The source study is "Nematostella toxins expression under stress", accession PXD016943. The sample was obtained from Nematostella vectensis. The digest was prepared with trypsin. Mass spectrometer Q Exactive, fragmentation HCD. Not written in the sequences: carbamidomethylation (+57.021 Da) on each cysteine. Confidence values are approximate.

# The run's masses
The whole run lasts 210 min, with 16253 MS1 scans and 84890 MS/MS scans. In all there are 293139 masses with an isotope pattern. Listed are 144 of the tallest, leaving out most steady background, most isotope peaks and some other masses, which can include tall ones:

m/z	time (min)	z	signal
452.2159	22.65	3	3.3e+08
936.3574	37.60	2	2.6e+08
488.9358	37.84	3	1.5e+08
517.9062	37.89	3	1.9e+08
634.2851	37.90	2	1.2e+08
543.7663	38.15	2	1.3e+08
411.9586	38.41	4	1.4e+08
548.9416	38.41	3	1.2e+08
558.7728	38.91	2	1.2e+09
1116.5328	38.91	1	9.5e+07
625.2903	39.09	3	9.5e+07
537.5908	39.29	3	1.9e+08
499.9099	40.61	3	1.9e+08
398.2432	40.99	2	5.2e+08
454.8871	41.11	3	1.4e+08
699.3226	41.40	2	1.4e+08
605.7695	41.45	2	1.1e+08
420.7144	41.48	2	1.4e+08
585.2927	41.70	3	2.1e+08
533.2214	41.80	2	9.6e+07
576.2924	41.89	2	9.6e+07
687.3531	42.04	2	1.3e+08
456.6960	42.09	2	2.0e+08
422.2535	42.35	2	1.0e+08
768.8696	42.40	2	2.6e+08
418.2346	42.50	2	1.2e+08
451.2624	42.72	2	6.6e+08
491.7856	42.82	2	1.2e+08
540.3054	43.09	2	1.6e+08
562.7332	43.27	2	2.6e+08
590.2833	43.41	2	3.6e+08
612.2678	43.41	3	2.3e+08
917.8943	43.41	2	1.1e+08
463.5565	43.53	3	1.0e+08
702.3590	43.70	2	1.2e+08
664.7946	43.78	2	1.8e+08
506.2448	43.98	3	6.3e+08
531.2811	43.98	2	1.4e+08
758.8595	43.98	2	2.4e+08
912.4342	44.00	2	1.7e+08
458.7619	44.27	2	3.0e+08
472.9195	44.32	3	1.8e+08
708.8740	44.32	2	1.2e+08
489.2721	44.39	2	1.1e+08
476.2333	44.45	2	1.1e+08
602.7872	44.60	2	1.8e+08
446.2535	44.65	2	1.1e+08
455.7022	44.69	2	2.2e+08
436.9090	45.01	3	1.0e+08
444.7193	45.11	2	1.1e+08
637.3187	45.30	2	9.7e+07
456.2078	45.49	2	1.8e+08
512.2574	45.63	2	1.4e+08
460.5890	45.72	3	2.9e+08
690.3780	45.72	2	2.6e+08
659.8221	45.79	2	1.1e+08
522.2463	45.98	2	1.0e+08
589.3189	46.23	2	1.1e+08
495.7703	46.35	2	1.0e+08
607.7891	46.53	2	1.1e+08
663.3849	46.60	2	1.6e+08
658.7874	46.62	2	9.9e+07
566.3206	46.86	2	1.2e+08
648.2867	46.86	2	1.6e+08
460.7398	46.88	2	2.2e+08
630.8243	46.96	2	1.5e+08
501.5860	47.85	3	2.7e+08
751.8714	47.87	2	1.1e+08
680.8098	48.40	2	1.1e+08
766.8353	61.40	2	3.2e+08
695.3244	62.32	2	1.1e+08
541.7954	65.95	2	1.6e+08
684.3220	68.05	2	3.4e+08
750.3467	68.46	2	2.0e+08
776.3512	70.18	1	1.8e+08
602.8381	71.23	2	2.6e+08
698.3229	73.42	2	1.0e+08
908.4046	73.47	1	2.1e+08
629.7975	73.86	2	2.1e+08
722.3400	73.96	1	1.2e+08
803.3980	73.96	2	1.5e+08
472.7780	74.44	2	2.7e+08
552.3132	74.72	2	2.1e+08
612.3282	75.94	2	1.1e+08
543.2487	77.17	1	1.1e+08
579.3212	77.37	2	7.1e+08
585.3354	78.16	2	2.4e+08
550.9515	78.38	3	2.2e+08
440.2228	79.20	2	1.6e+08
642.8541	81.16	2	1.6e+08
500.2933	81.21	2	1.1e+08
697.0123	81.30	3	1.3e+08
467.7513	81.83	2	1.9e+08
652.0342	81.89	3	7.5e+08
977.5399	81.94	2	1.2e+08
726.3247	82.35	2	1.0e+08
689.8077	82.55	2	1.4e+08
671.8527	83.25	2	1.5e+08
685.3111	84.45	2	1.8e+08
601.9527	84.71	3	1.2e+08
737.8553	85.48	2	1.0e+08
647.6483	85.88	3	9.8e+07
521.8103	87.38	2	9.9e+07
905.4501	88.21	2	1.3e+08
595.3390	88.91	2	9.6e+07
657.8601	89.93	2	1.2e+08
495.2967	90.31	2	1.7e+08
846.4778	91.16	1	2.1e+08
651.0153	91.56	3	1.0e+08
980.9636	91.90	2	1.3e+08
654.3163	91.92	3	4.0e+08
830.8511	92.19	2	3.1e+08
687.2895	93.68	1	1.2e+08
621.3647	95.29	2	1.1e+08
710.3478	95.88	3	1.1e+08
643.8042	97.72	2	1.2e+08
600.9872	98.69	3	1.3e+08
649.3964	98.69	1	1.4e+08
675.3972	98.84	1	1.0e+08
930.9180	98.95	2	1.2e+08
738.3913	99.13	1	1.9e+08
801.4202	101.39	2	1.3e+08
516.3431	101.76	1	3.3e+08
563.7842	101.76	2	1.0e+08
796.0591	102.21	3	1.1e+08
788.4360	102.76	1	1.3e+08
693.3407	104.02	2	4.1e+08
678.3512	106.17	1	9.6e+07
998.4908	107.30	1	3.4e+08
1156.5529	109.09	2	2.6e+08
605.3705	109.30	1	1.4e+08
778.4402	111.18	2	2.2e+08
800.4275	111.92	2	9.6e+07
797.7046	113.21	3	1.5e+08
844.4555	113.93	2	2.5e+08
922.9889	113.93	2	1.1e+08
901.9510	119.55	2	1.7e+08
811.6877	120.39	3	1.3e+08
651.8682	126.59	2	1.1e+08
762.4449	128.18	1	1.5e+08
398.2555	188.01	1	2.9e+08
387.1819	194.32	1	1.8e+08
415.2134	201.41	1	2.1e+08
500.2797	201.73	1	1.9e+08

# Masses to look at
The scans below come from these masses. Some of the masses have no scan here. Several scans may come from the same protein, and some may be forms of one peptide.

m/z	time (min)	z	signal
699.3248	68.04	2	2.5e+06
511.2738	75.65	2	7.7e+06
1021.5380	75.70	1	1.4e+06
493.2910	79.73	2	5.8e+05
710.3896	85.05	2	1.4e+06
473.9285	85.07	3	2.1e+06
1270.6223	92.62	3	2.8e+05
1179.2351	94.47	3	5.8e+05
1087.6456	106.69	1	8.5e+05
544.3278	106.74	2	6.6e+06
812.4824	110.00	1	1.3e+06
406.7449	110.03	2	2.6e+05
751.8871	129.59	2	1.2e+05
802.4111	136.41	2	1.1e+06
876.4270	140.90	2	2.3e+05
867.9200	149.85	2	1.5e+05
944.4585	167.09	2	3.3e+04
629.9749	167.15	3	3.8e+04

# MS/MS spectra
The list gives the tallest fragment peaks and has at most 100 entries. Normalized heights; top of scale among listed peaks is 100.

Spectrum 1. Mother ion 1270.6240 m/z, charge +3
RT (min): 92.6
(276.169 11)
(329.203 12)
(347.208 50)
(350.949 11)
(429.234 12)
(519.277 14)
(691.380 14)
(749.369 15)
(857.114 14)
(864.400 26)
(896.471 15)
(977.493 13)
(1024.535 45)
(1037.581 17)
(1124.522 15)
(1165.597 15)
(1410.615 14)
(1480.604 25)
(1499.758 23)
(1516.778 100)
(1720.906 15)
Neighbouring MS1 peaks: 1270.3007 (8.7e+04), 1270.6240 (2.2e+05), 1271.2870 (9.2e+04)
Ions assigned:
y5+: 519.28
y7+: 749.37
y8+: 864.40
b2+: 276.17
b3+: 347.21
b10+: 1037.58
Putative peptide: FKAPNPAPTIPEAKPAVEQEEEEEEAIDETGVESK via the M+1 peak
Confidence: possible
Runners-up: n/a
Source protein: NAC-A/B domain-containing protein (NEMVEDRAFT_v1g240229, A7RRQ8), if the peptide is right

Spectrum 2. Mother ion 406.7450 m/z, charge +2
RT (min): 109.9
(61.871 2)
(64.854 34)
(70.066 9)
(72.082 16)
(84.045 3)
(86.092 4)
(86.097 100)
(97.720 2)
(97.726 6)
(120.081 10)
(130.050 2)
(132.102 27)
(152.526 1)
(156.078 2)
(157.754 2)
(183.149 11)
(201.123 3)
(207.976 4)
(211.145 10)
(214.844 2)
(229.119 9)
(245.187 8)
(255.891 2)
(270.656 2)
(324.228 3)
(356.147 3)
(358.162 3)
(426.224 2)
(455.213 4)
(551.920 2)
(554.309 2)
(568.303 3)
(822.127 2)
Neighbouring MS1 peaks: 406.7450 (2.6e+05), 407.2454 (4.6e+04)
Ions assigned:
y1+: 132.10
y2+: 245.19
b2+: 229.12
b3+: 358.16
b4+: 455.21
b5+: 568.30
a2+: 201.12
internal-PI-CO: 183.15
internal-PI: 211.15
internal-PIL: 324.23
internal-EEP: 356.15
imm. P: 70.07
imm. V: 72.08
imm. E-H2O: 84.05
imm. L/I: 86.10
Putative peptide: VEEPILL
Confidence: probable
Runners-up: n/a
Source protein: Small ribosomal subunit protein uS9 (NEMVEDRAFT_v1g245162, A7SGN4)

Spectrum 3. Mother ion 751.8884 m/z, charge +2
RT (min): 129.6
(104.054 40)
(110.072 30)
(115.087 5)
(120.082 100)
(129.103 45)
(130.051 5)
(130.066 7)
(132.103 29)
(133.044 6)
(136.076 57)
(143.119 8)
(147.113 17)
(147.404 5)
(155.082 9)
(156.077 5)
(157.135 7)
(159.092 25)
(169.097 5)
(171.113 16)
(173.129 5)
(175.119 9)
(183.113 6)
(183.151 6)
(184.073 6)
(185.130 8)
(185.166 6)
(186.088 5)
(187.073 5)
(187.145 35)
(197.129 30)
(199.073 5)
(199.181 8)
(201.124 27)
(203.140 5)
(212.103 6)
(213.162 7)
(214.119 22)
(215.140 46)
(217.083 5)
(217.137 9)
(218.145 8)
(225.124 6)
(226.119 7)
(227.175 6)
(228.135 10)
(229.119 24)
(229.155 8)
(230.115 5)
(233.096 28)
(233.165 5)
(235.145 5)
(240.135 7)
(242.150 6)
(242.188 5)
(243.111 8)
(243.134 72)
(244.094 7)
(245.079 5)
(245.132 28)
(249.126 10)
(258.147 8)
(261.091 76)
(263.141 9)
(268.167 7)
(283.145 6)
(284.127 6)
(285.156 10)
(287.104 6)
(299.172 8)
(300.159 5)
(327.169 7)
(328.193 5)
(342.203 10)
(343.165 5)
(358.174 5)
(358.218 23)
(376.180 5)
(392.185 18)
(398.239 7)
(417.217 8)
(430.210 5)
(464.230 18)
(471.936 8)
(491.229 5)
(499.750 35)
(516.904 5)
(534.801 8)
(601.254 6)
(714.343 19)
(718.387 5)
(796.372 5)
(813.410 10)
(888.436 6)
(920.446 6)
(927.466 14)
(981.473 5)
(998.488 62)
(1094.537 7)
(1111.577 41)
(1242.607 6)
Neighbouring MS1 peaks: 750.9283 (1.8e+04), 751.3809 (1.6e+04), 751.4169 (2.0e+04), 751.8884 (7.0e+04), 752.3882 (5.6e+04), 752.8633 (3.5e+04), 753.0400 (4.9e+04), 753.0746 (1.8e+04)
Ions assigned:
y1+: 132.10
y3+: 392.19
b5+: 601.25
b6+: 714.34
b7+: 813.41
b8++: 464.23
b9+: 998.49
b9++: 499.75
b10+: 1111.58
b11+: 1242.61
y2-H2O+: 243.13
b2-NH3+: 226.12
b9-NH3+: 981.47
b10-NH3+: 1094.54
internal-VNA: 285.16
internal-NAI: 299.17
internal-NDI: 343.17
internal-IVNA: 398.24
internal-NAIM: 430.21
imm. M: 104.05
Putative peptide: KNENDIVNAIMEL
Confidence: confident
Runners-up: n/a
Source protein: NAC-A/B domain-containing protein (NEMVEDRAFT_v1g240229, A7RRQ8)

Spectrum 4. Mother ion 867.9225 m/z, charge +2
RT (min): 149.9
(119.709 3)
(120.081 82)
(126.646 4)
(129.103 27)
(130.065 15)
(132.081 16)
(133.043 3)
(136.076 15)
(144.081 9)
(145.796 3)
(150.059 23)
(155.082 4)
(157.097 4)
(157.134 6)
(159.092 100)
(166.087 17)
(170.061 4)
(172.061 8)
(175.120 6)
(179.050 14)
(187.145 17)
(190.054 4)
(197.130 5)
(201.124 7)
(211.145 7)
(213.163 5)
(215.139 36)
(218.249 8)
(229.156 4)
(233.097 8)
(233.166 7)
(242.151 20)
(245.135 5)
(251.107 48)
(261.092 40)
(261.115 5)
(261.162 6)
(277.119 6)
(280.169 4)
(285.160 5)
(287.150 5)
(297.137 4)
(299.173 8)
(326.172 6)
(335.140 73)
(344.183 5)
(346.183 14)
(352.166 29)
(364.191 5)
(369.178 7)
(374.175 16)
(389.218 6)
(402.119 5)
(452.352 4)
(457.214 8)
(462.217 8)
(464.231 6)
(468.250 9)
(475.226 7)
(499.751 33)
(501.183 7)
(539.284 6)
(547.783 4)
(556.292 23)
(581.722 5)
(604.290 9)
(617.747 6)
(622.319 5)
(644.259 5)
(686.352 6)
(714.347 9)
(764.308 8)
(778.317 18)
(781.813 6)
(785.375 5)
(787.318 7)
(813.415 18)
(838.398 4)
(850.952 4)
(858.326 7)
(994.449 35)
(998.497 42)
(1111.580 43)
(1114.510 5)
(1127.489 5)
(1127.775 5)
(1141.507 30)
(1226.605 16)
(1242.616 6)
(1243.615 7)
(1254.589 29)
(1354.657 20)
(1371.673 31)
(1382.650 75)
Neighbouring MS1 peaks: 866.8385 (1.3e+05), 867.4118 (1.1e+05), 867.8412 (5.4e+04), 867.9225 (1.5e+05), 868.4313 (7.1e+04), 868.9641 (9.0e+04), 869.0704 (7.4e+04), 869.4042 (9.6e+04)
Relative to scan 3, the neutral mass is about 232.07 Da heavier. Shared peaks include that scan's b6+, b7+, b8++, b9+, b9++, b10+ and b11+.
Ions assigned:
y1+: 150.06
y2+: 251.11
y3+: 364.19
b6+: 714.35
b7+: 813.42
b8++: 464.23
b9+: 998.50
b9++: 499.75
b10+: 1111.58
b10++: 556.29
b11+: 1242.62
b12+: 1371.67
y2-H2O+: 233.10
y3-H2O+: 346.18
y4-H2O+: 475.23
b10-NH3++: 547.78
a6+: 686.35
internal-NAI: 299.17
internal-ELT-H2O: 326.17
internal-ELT: 344.18
internal-IME: 374.18
b11+ 13C: 1243.62
Putative peptide: KNENDIVNAIMELTM
Confidence: probable
Runners-up: n/a
Source protein: NAC-A/B domain-containing protein (NEMVEDRAFT_v1g240229, A7RRQ8)

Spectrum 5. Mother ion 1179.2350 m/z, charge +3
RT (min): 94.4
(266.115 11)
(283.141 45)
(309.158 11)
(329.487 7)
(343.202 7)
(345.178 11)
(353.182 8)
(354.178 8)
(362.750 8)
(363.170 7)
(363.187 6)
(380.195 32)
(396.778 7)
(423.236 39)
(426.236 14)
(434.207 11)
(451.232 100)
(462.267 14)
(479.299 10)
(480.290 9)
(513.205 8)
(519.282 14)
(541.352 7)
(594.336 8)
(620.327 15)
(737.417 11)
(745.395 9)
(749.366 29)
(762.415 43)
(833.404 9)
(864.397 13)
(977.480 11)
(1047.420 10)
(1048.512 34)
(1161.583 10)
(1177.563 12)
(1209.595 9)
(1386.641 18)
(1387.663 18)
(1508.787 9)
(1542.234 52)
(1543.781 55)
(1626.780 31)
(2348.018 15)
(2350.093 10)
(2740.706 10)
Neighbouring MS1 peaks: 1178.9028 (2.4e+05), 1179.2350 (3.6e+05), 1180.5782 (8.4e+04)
Ions assigned:
y3+: 363.19
y5+: 519.28
y6+: 620.33
y7+: 749.37
y8+: 864.40
y9+: 977.48
y10+: 1048.51
y11+: 1177.56
y25++: 1386.64
y28++: 1542.23
b3+: 283.14
b4+: 380.20
b5+: 451.23
b8+: 762.42
b12++: 594.34
y3-H2O+: 345.18
b3-NH3+: 266.12
b4-NH3+: 363.17
b5-NH3+: 434.21
b8-NH3+: 745.40
a5+: 423.24
internal-PNP: 309.16
internal-PEAK: 426.24
Putative peptide: APNPAPTIPEAKPAVEQEEEEEEAIDETGVESK via the M+2 peak
Confidence: probable
Runners-up: n/a
Source protein: NAC-A/B domain-containing protein (NEMVEDRAFT_v1g240229, A7RRQ8)

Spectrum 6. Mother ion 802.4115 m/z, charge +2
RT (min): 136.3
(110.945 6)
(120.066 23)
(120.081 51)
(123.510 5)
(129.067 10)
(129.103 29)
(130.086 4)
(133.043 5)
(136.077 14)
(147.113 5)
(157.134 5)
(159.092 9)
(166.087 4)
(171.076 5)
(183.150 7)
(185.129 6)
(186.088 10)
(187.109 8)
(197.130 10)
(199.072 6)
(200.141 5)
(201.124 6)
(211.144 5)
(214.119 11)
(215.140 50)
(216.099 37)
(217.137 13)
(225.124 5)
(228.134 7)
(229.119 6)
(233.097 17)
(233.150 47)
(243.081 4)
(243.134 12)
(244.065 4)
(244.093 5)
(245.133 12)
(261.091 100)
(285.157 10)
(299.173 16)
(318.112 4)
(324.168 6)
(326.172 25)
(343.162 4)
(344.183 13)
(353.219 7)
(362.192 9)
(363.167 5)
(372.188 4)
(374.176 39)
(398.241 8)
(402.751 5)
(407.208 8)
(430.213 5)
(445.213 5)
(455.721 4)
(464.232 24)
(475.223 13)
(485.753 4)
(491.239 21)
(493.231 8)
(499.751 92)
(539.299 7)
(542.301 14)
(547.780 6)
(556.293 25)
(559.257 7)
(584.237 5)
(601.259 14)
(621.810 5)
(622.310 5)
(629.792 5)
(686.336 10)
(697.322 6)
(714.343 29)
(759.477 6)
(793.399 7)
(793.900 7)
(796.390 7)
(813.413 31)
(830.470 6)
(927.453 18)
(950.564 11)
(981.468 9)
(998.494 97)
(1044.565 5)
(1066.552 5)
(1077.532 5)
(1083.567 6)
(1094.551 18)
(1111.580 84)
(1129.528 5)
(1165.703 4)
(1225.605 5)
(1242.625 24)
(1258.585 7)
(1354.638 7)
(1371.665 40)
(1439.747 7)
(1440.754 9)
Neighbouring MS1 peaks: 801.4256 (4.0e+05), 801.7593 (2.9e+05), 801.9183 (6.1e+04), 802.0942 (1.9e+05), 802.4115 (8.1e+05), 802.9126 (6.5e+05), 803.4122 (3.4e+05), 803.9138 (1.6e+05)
Compared with scan 3, this peptide measures about 101.05 Da heavier. Recurring here: that scan's b5+, b6+, b7+, b8++, b9+, b9++, b10+ and b11+. Moved by the same mass: that scan's y1+ to 233.15 (y2+ here), y3+ to 493.23 (y4+ here).
Ions assigned:
y1+: 120.07
y2+: 233.15
y3+: 362.19
y4+: 493.23
b3+: 372.19
b5+: 601.26
b6+: 714.34
b7+: 813.41
b7++: 407.21
b8+: 927.45
b8++: 464.23
b9+: 998.49
b9++: 499.75
b10+: 1111.58
b10++: 556.29
b11+: 1242.63
b11++: 621.81
b12+: 1371.67
b12++: 686.34
y2-H2O+: 215.14
y3-H2O+: 344.18
y4-H2O+: 475.22
b5-NH3+: 584.24
b6-NH3+: 697.32
b7-NH3+: 796.39
b8-NH3++: 455.72
b9-NH3+: 981.47
b9-NH3++: 491.24
b10-NH3+: 1094.55
b10-NH3++: 547.78
b11-NH3+: 1225.61
b12-NH3+: 1354.64
precursor-H2O++: 793.40
precursor-NH3++: 793.90
internal-AI-CO: 157.13
internal-AI: 185.13
internal-NA: 186.09
internal-DI-CO: 201.12
internal-VN: 214.12
internal-NE-CO: 216.10
internal-IM-CO: 217.14
internal-EL-H2O: 225.12
internal-DI: 229.12
internal-ME-CO: 233.10
internal-ME-H2O: 243.08
internal-EL: 243.13
internal-NE: 244.09
internal-IM: 245.13
internal-ME: 261.09
internal-VNA: 285.16
internal-NAI: 299.17
internal-NDI: 343.16
internal-IME: 374.18
internal-IVNA: 398.24
internal-NAIM: 430.21
internal-AIME: 445.21
b11++ 13C: 622.31
Putative peptide: KNENDIVNAIMELT
Confidence: confident
Runners-up: n/a
Source protein: NAC-A/B domain-containing protein (NEMVEDRAFT_v1g240229, A7RRQ8)

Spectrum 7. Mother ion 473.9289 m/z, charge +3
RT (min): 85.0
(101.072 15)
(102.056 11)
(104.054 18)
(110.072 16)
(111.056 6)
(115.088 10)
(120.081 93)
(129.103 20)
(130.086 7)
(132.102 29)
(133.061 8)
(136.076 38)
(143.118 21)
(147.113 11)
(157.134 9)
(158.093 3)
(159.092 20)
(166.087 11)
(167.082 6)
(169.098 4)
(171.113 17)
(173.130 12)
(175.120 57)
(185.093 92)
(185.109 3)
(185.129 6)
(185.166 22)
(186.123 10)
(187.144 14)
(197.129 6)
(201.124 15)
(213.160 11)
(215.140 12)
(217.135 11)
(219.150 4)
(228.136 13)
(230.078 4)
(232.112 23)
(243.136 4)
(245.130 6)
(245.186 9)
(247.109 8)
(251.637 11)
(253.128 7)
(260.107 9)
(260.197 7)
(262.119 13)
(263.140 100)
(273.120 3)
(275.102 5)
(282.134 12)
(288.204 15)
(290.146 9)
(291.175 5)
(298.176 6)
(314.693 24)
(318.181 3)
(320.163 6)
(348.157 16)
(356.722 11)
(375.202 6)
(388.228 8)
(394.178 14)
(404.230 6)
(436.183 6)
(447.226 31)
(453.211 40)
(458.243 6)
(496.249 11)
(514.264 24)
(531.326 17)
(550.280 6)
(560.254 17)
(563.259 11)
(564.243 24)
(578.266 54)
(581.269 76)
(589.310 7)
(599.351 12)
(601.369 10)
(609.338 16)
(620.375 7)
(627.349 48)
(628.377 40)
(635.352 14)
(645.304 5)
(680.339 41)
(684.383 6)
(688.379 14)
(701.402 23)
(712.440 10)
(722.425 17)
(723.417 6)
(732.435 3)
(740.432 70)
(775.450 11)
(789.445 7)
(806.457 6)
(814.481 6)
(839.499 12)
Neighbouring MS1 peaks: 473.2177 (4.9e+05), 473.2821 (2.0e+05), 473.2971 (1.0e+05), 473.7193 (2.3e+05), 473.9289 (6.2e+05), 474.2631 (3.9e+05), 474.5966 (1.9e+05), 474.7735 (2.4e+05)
Ions assigned:
y1+: 175.12
y2+: 290.15
y3+: 453.21
y4+: 581.27
y5+: 680.34
b2+: 243.14
b4+: 514.26
b5+: 627.35
b6+: 740.43
b7+: 839.50
y1-NH3+: 158.09
y2-NH3+: 273.12
y3-NH3+: 436.18
y4-H2O+: 563.26
y4-NH3+: 564.24
y4-H2O++: 282.13
b4-H2O+: 496.25
b5-H2O+: 609.34
b6-H2O+: 722.43
a1+: 102.06
a2+: 215.14
a5+: 599.35
a6+: 712.44
imm. Q: 101.07
imm. Y: 136.08
Putative peptide: EIRDILVQYDR
Confidence: confident
Runners-up: n/a
Source protein: Small ribosomal subunit protein uS9 (NEMVEDRAFT_v1g245162, A7SGN4)

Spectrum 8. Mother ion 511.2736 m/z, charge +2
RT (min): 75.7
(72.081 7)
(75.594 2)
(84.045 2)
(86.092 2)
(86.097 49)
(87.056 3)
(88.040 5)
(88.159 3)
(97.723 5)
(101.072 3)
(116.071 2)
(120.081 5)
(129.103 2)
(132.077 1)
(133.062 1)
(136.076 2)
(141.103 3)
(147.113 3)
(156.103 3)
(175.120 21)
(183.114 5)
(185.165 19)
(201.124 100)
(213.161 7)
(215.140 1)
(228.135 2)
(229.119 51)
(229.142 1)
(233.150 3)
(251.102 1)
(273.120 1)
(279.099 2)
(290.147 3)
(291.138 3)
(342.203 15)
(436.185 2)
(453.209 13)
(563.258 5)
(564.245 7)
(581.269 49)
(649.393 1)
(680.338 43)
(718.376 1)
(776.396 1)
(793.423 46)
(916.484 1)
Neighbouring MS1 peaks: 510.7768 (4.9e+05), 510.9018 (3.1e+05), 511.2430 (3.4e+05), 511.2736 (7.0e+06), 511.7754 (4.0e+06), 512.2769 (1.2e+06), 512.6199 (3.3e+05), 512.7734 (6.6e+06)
Relative to scan 7, this peptide measures about 398.23 Da lighter. Shared peaks include that scan's y1+, y2+, y3+, y4+ and y5+. Moved by the same mass: that scan's b5+ to 229.12 (b2+ here), b6+ to 342.20 (b3+ here).
Ions assigned:
y1+: 175.12
y2+: 290.15
y3+: 453.21
y4+: 581.27
y4++: 291.14
y5+: 680.34
y6+: 793.42
b2+: 229.12
b3+: 342.20
y2-NH3+: 273.12
y3-NH3+: 436.19
y4-H2O+: 563.26
y4-NH3+: 564.25
y6-NH3+: 776.40
a1+: 88.04
a2+: 201.12
internal-LV-CO: 185.17
internal-LV: 213.16
internal-VQ: 228.14
internal-YD-CO: 251.10
internal-YD: 279.10
imm. V: 72.08
imm. Q-NH3: 84.05
imm. L/I: 86.10
imm. Q: 101.07
imm. Y: 136.08
Putative peptide: DILVQYDR
Confidence: confident
Runners-up: n/a
Source protein: Small ribosomal subunit protein uS9 (NEMVEDRAFT_v1g245162, A7SGN4)

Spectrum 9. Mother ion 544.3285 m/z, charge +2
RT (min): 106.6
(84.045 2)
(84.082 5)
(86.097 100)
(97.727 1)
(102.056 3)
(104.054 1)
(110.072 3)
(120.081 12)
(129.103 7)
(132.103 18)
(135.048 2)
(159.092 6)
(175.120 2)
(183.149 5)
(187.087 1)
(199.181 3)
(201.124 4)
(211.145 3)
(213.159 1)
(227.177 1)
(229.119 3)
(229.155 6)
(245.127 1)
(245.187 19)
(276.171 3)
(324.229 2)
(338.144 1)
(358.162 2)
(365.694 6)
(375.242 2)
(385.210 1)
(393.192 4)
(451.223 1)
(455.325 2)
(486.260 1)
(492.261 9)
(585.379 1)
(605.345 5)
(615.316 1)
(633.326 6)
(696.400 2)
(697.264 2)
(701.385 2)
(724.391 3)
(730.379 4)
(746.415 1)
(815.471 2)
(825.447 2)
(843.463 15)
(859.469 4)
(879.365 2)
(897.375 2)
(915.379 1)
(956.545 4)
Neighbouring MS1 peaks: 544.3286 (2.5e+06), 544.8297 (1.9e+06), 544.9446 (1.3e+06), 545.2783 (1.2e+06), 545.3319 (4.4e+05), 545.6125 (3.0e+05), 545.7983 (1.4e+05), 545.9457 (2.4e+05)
Compared with scan 2, the neutral mass is about 275.17 Da heavier. Recurring here: scan 2's y1+ and y2+. Moved by the same mass: that scan's b3+ to 633.33 (b5+ here), b4+ to 730.38 (b6+ here), b5+ to 843.46 (b7+ here).
Ions assigned:
y1+: 132.10
y2+: 245.19
y4+: 455.33
b2+: 276.17
b3+: 375.24
b5+: 633.33
b6+: 730.38
b6++: 365.69
b7+: 843.46
b8+: 956.55
y2-H2O+: 227.18
b5-H2O+: 615.32
b7-H2O+: 825.45
a7+: 815.47
internal-PI-CO: 183.15
internal-VE-CO: 201.12
internal-PI: 211.15
internal-VE: 229.12
internal-PIL: 324.23
internal-VEE: 358.16
internal-KVEE: 486.26
imm. E-H2O: 84.05
imm. K-NH3: 84.08
imm. L/I: 86.10
imm. E: 102.06
imm. F: 120.08
Putative peptide: FKVEEPILL
Confidence: confident
Runners-up: n/a
Source protein: Small ribosomal subunit protein uS9 (NEMVEDRAFT_v1g245162, A7SGN4)

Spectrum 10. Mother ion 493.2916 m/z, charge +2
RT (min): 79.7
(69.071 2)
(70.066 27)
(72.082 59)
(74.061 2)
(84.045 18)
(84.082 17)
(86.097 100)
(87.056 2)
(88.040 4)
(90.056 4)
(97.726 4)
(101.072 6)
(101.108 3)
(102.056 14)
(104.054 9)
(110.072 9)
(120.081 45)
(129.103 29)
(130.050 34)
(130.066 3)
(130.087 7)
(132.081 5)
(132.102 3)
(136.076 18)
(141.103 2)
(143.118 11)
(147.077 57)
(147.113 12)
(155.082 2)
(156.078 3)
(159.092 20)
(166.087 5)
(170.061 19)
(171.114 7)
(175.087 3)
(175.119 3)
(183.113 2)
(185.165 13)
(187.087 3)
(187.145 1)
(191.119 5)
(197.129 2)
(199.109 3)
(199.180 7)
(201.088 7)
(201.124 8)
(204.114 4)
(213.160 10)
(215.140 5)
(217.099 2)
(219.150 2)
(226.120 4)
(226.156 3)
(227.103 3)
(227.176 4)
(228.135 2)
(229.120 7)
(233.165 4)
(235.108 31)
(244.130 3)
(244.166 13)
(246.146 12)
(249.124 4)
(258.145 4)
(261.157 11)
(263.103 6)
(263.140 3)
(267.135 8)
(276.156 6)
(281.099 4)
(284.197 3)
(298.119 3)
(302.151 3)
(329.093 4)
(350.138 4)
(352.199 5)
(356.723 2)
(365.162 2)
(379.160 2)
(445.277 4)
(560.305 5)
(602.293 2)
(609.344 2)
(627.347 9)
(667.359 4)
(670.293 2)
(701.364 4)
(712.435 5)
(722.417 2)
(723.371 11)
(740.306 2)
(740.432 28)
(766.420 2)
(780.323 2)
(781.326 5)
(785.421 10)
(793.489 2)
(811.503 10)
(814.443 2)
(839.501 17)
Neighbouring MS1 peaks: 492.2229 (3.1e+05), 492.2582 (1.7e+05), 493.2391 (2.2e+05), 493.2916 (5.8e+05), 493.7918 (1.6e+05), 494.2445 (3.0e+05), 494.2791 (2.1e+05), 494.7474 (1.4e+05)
Ions assigned: no ion series assigned
Putative peptide: none found

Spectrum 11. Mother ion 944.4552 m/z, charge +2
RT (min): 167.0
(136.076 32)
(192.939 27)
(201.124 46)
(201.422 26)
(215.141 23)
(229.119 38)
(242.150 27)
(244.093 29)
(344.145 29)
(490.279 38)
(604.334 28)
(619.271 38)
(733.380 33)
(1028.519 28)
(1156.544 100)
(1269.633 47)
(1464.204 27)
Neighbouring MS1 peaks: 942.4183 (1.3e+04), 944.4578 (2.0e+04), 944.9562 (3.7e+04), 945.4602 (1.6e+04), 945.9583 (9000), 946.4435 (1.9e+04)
Ions assigned:
y4+: 490.28
y9+: 1156.54
y10+: 1269.63
b2+: 229.12
b3+: 344.15
b5+: 619.27
a2+: 201.12
internal-DQ: 244.09
Putative peptide: DIDQFIEFFENPAFR
Confidence: probable
Runners-up: n/a
Source protein: Elongator complex protein 3 (NEMVEDRAFT_v1g168258, A7SA82)

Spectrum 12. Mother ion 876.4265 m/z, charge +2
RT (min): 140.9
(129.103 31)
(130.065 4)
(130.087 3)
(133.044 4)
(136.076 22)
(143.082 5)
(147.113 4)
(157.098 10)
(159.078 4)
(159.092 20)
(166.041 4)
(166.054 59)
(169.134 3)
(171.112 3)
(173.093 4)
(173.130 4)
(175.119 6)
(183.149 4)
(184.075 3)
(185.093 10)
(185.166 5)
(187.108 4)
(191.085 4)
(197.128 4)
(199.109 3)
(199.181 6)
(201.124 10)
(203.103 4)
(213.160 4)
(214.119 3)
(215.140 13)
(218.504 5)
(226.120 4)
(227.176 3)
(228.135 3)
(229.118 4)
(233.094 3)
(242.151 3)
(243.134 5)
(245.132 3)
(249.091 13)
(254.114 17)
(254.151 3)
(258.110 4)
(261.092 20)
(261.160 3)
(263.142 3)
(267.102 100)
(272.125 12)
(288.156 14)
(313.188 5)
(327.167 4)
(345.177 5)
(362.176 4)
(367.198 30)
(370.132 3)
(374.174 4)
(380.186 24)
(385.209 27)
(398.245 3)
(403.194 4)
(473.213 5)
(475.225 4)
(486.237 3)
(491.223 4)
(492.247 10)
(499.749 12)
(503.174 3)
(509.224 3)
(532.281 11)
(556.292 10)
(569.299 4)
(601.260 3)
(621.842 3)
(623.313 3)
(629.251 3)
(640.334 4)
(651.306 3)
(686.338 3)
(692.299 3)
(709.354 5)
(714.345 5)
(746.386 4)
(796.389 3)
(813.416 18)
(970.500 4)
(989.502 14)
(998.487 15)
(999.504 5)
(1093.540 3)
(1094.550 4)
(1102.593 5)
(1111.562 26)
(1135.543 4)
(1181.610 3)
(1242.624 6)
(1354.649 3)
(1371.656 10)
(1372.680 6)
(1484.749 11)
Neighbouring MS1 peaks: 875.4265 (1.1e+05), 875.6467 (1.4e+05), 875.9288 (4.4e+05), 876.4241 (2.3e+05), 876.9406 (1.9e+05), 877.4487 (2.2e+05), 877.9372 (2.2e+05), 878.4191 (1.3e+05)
Ions assigned:
y1+: 166.05
y2+: 267.10
y3+: 380.19
y4+: 509.22
b4+: 486.24
b5+: 601.26
b6+: 714.35
b7+: 813.42
b9+: 998.49
b9++: 499.75
b10+: 1111.56
b10++: 556.29
b11+: 1242.62
b12+: 1371.66
b12++: 686.34
b13+: 1484.75
y2-CH4SO+: 203.10
y2-H2O+: 249.09
y3-H2O+: 362.18
y4-H2O+: 491.22
b2-NH3+: 226.12
b7-NH3+: 796.39
b10-NH3+: 1094.55
b12-NH3+: 1354.65
a9+: 970.50
internal-IV-CO: 185.17
internal-LT-H2O: 197.13
internal-DI-CO: 201.12
internal-IV: 213.16
internal-VN: 214.12
internal-LT: 215.14
internal-DI: 229.12
internal-EL: 243.13
internal-IM: 245.13
internal-ME: 261.09
internal-IME: 374.17
internal-IVNA: 398.25
internal-MELT: 475.23
Putative peptide: KNENDIVNAIMELTM[Oxidation] via the M+1 peak
Confidence: confident
Runners-up: n/a
Source protein: NAC-A/B domain-containing protein (NEMVEDRAFT_v1g240229, A7RRQ8)

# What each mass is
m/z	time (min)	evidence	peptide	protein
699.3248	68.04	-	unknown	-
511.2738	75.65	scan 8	DILVQYDR	Small ribosomal subunit protein uS9 (A7SGN4)
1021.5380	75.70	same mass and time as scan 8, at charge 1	DILVQYDR	Small ribosomal subunit protein uS9 (A7SGN4)
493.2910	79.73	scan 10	unknown	-
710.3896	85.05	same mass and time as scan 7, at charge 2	EIRDILVQYDR	Small ribosomal subunit protein uS9 (A7SGN4)
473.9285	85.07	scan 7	EIRDILVQYDR	Small ribosomal subunit protein uS9 (A7SGN4)
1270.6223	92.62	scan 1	FKAPNPAPTIPEAKPAVEQEEEEEEAIDETGVESK via the M+1 peak (uncertain)	NAC-A/B domain-containing protein (A7RRQ8), if the peptide is right
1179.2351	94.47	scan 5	APNPAPTIPEAKPAVEQEEEEEEAIDETGVESK via the M+2 peak	NAC-A/B domain-containing protein (A7RRQ8)
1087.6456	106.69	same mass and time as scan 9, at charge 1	FKVEEPILL	Small ribosomal subunit protein uS9 (A7SGN4)
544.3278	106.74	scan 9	FKVEEPILL	Small ribosomal subunit protein uS9 (A7SGN4)
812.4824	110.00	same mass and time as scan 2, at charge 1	VEEPILL	Small ribosomal subunit protein uS9 (A7SGN4)
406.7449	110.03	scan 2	VEEPILL	Small ribosomal subunit protein uS9 (A7SGN4)
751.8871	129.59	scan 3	KNENDIVNAIMEL	NAC-A/B domain-containing protein (A7RRQ8)
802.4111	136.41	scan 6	KNENDIVNAIMELT	NAC-A/B domain-containing protein (A7RRQ8)
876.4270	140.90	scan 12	KNENDIVNAIMELTM[Oxidation] via the M+1 peak	NAC-A/B domain-containing protein (A7RRQ8)
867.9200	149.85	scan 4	KNENDIVNAIMELTM	NAC-A/B domain-containing protein (A7RRQ8)
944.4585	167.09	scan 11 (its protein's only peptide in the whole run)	DIDQFIEFFENPAFR	Elongator complex protein 3 (A7SA82) (rests on one peptide)
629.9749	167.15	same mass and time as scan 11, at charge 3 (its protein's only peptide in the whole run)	DIDQFIEFFENPAFR	Elongator complex protein 3 (A7SA82) (rests on one peptide)

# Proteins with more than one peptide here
- Scans 2, 7, 8 and 9: 4 peptides of Small ribosomal subunit protein uS9 (NEMVEDRAFT_v1g245162, A7SGN4). These scans cover residues 44-52 and 102-112 of its 141 residues.
- Scans 3, 4, 5, 6 and 12: 4 peptides of NAC-A/B domain-containing protein (NEMVEDRAFT_v1g240229, A7RRQ8). These scans cover residues 135-167 and 189-203 of its 203 residues. Scan 1 may belong here too.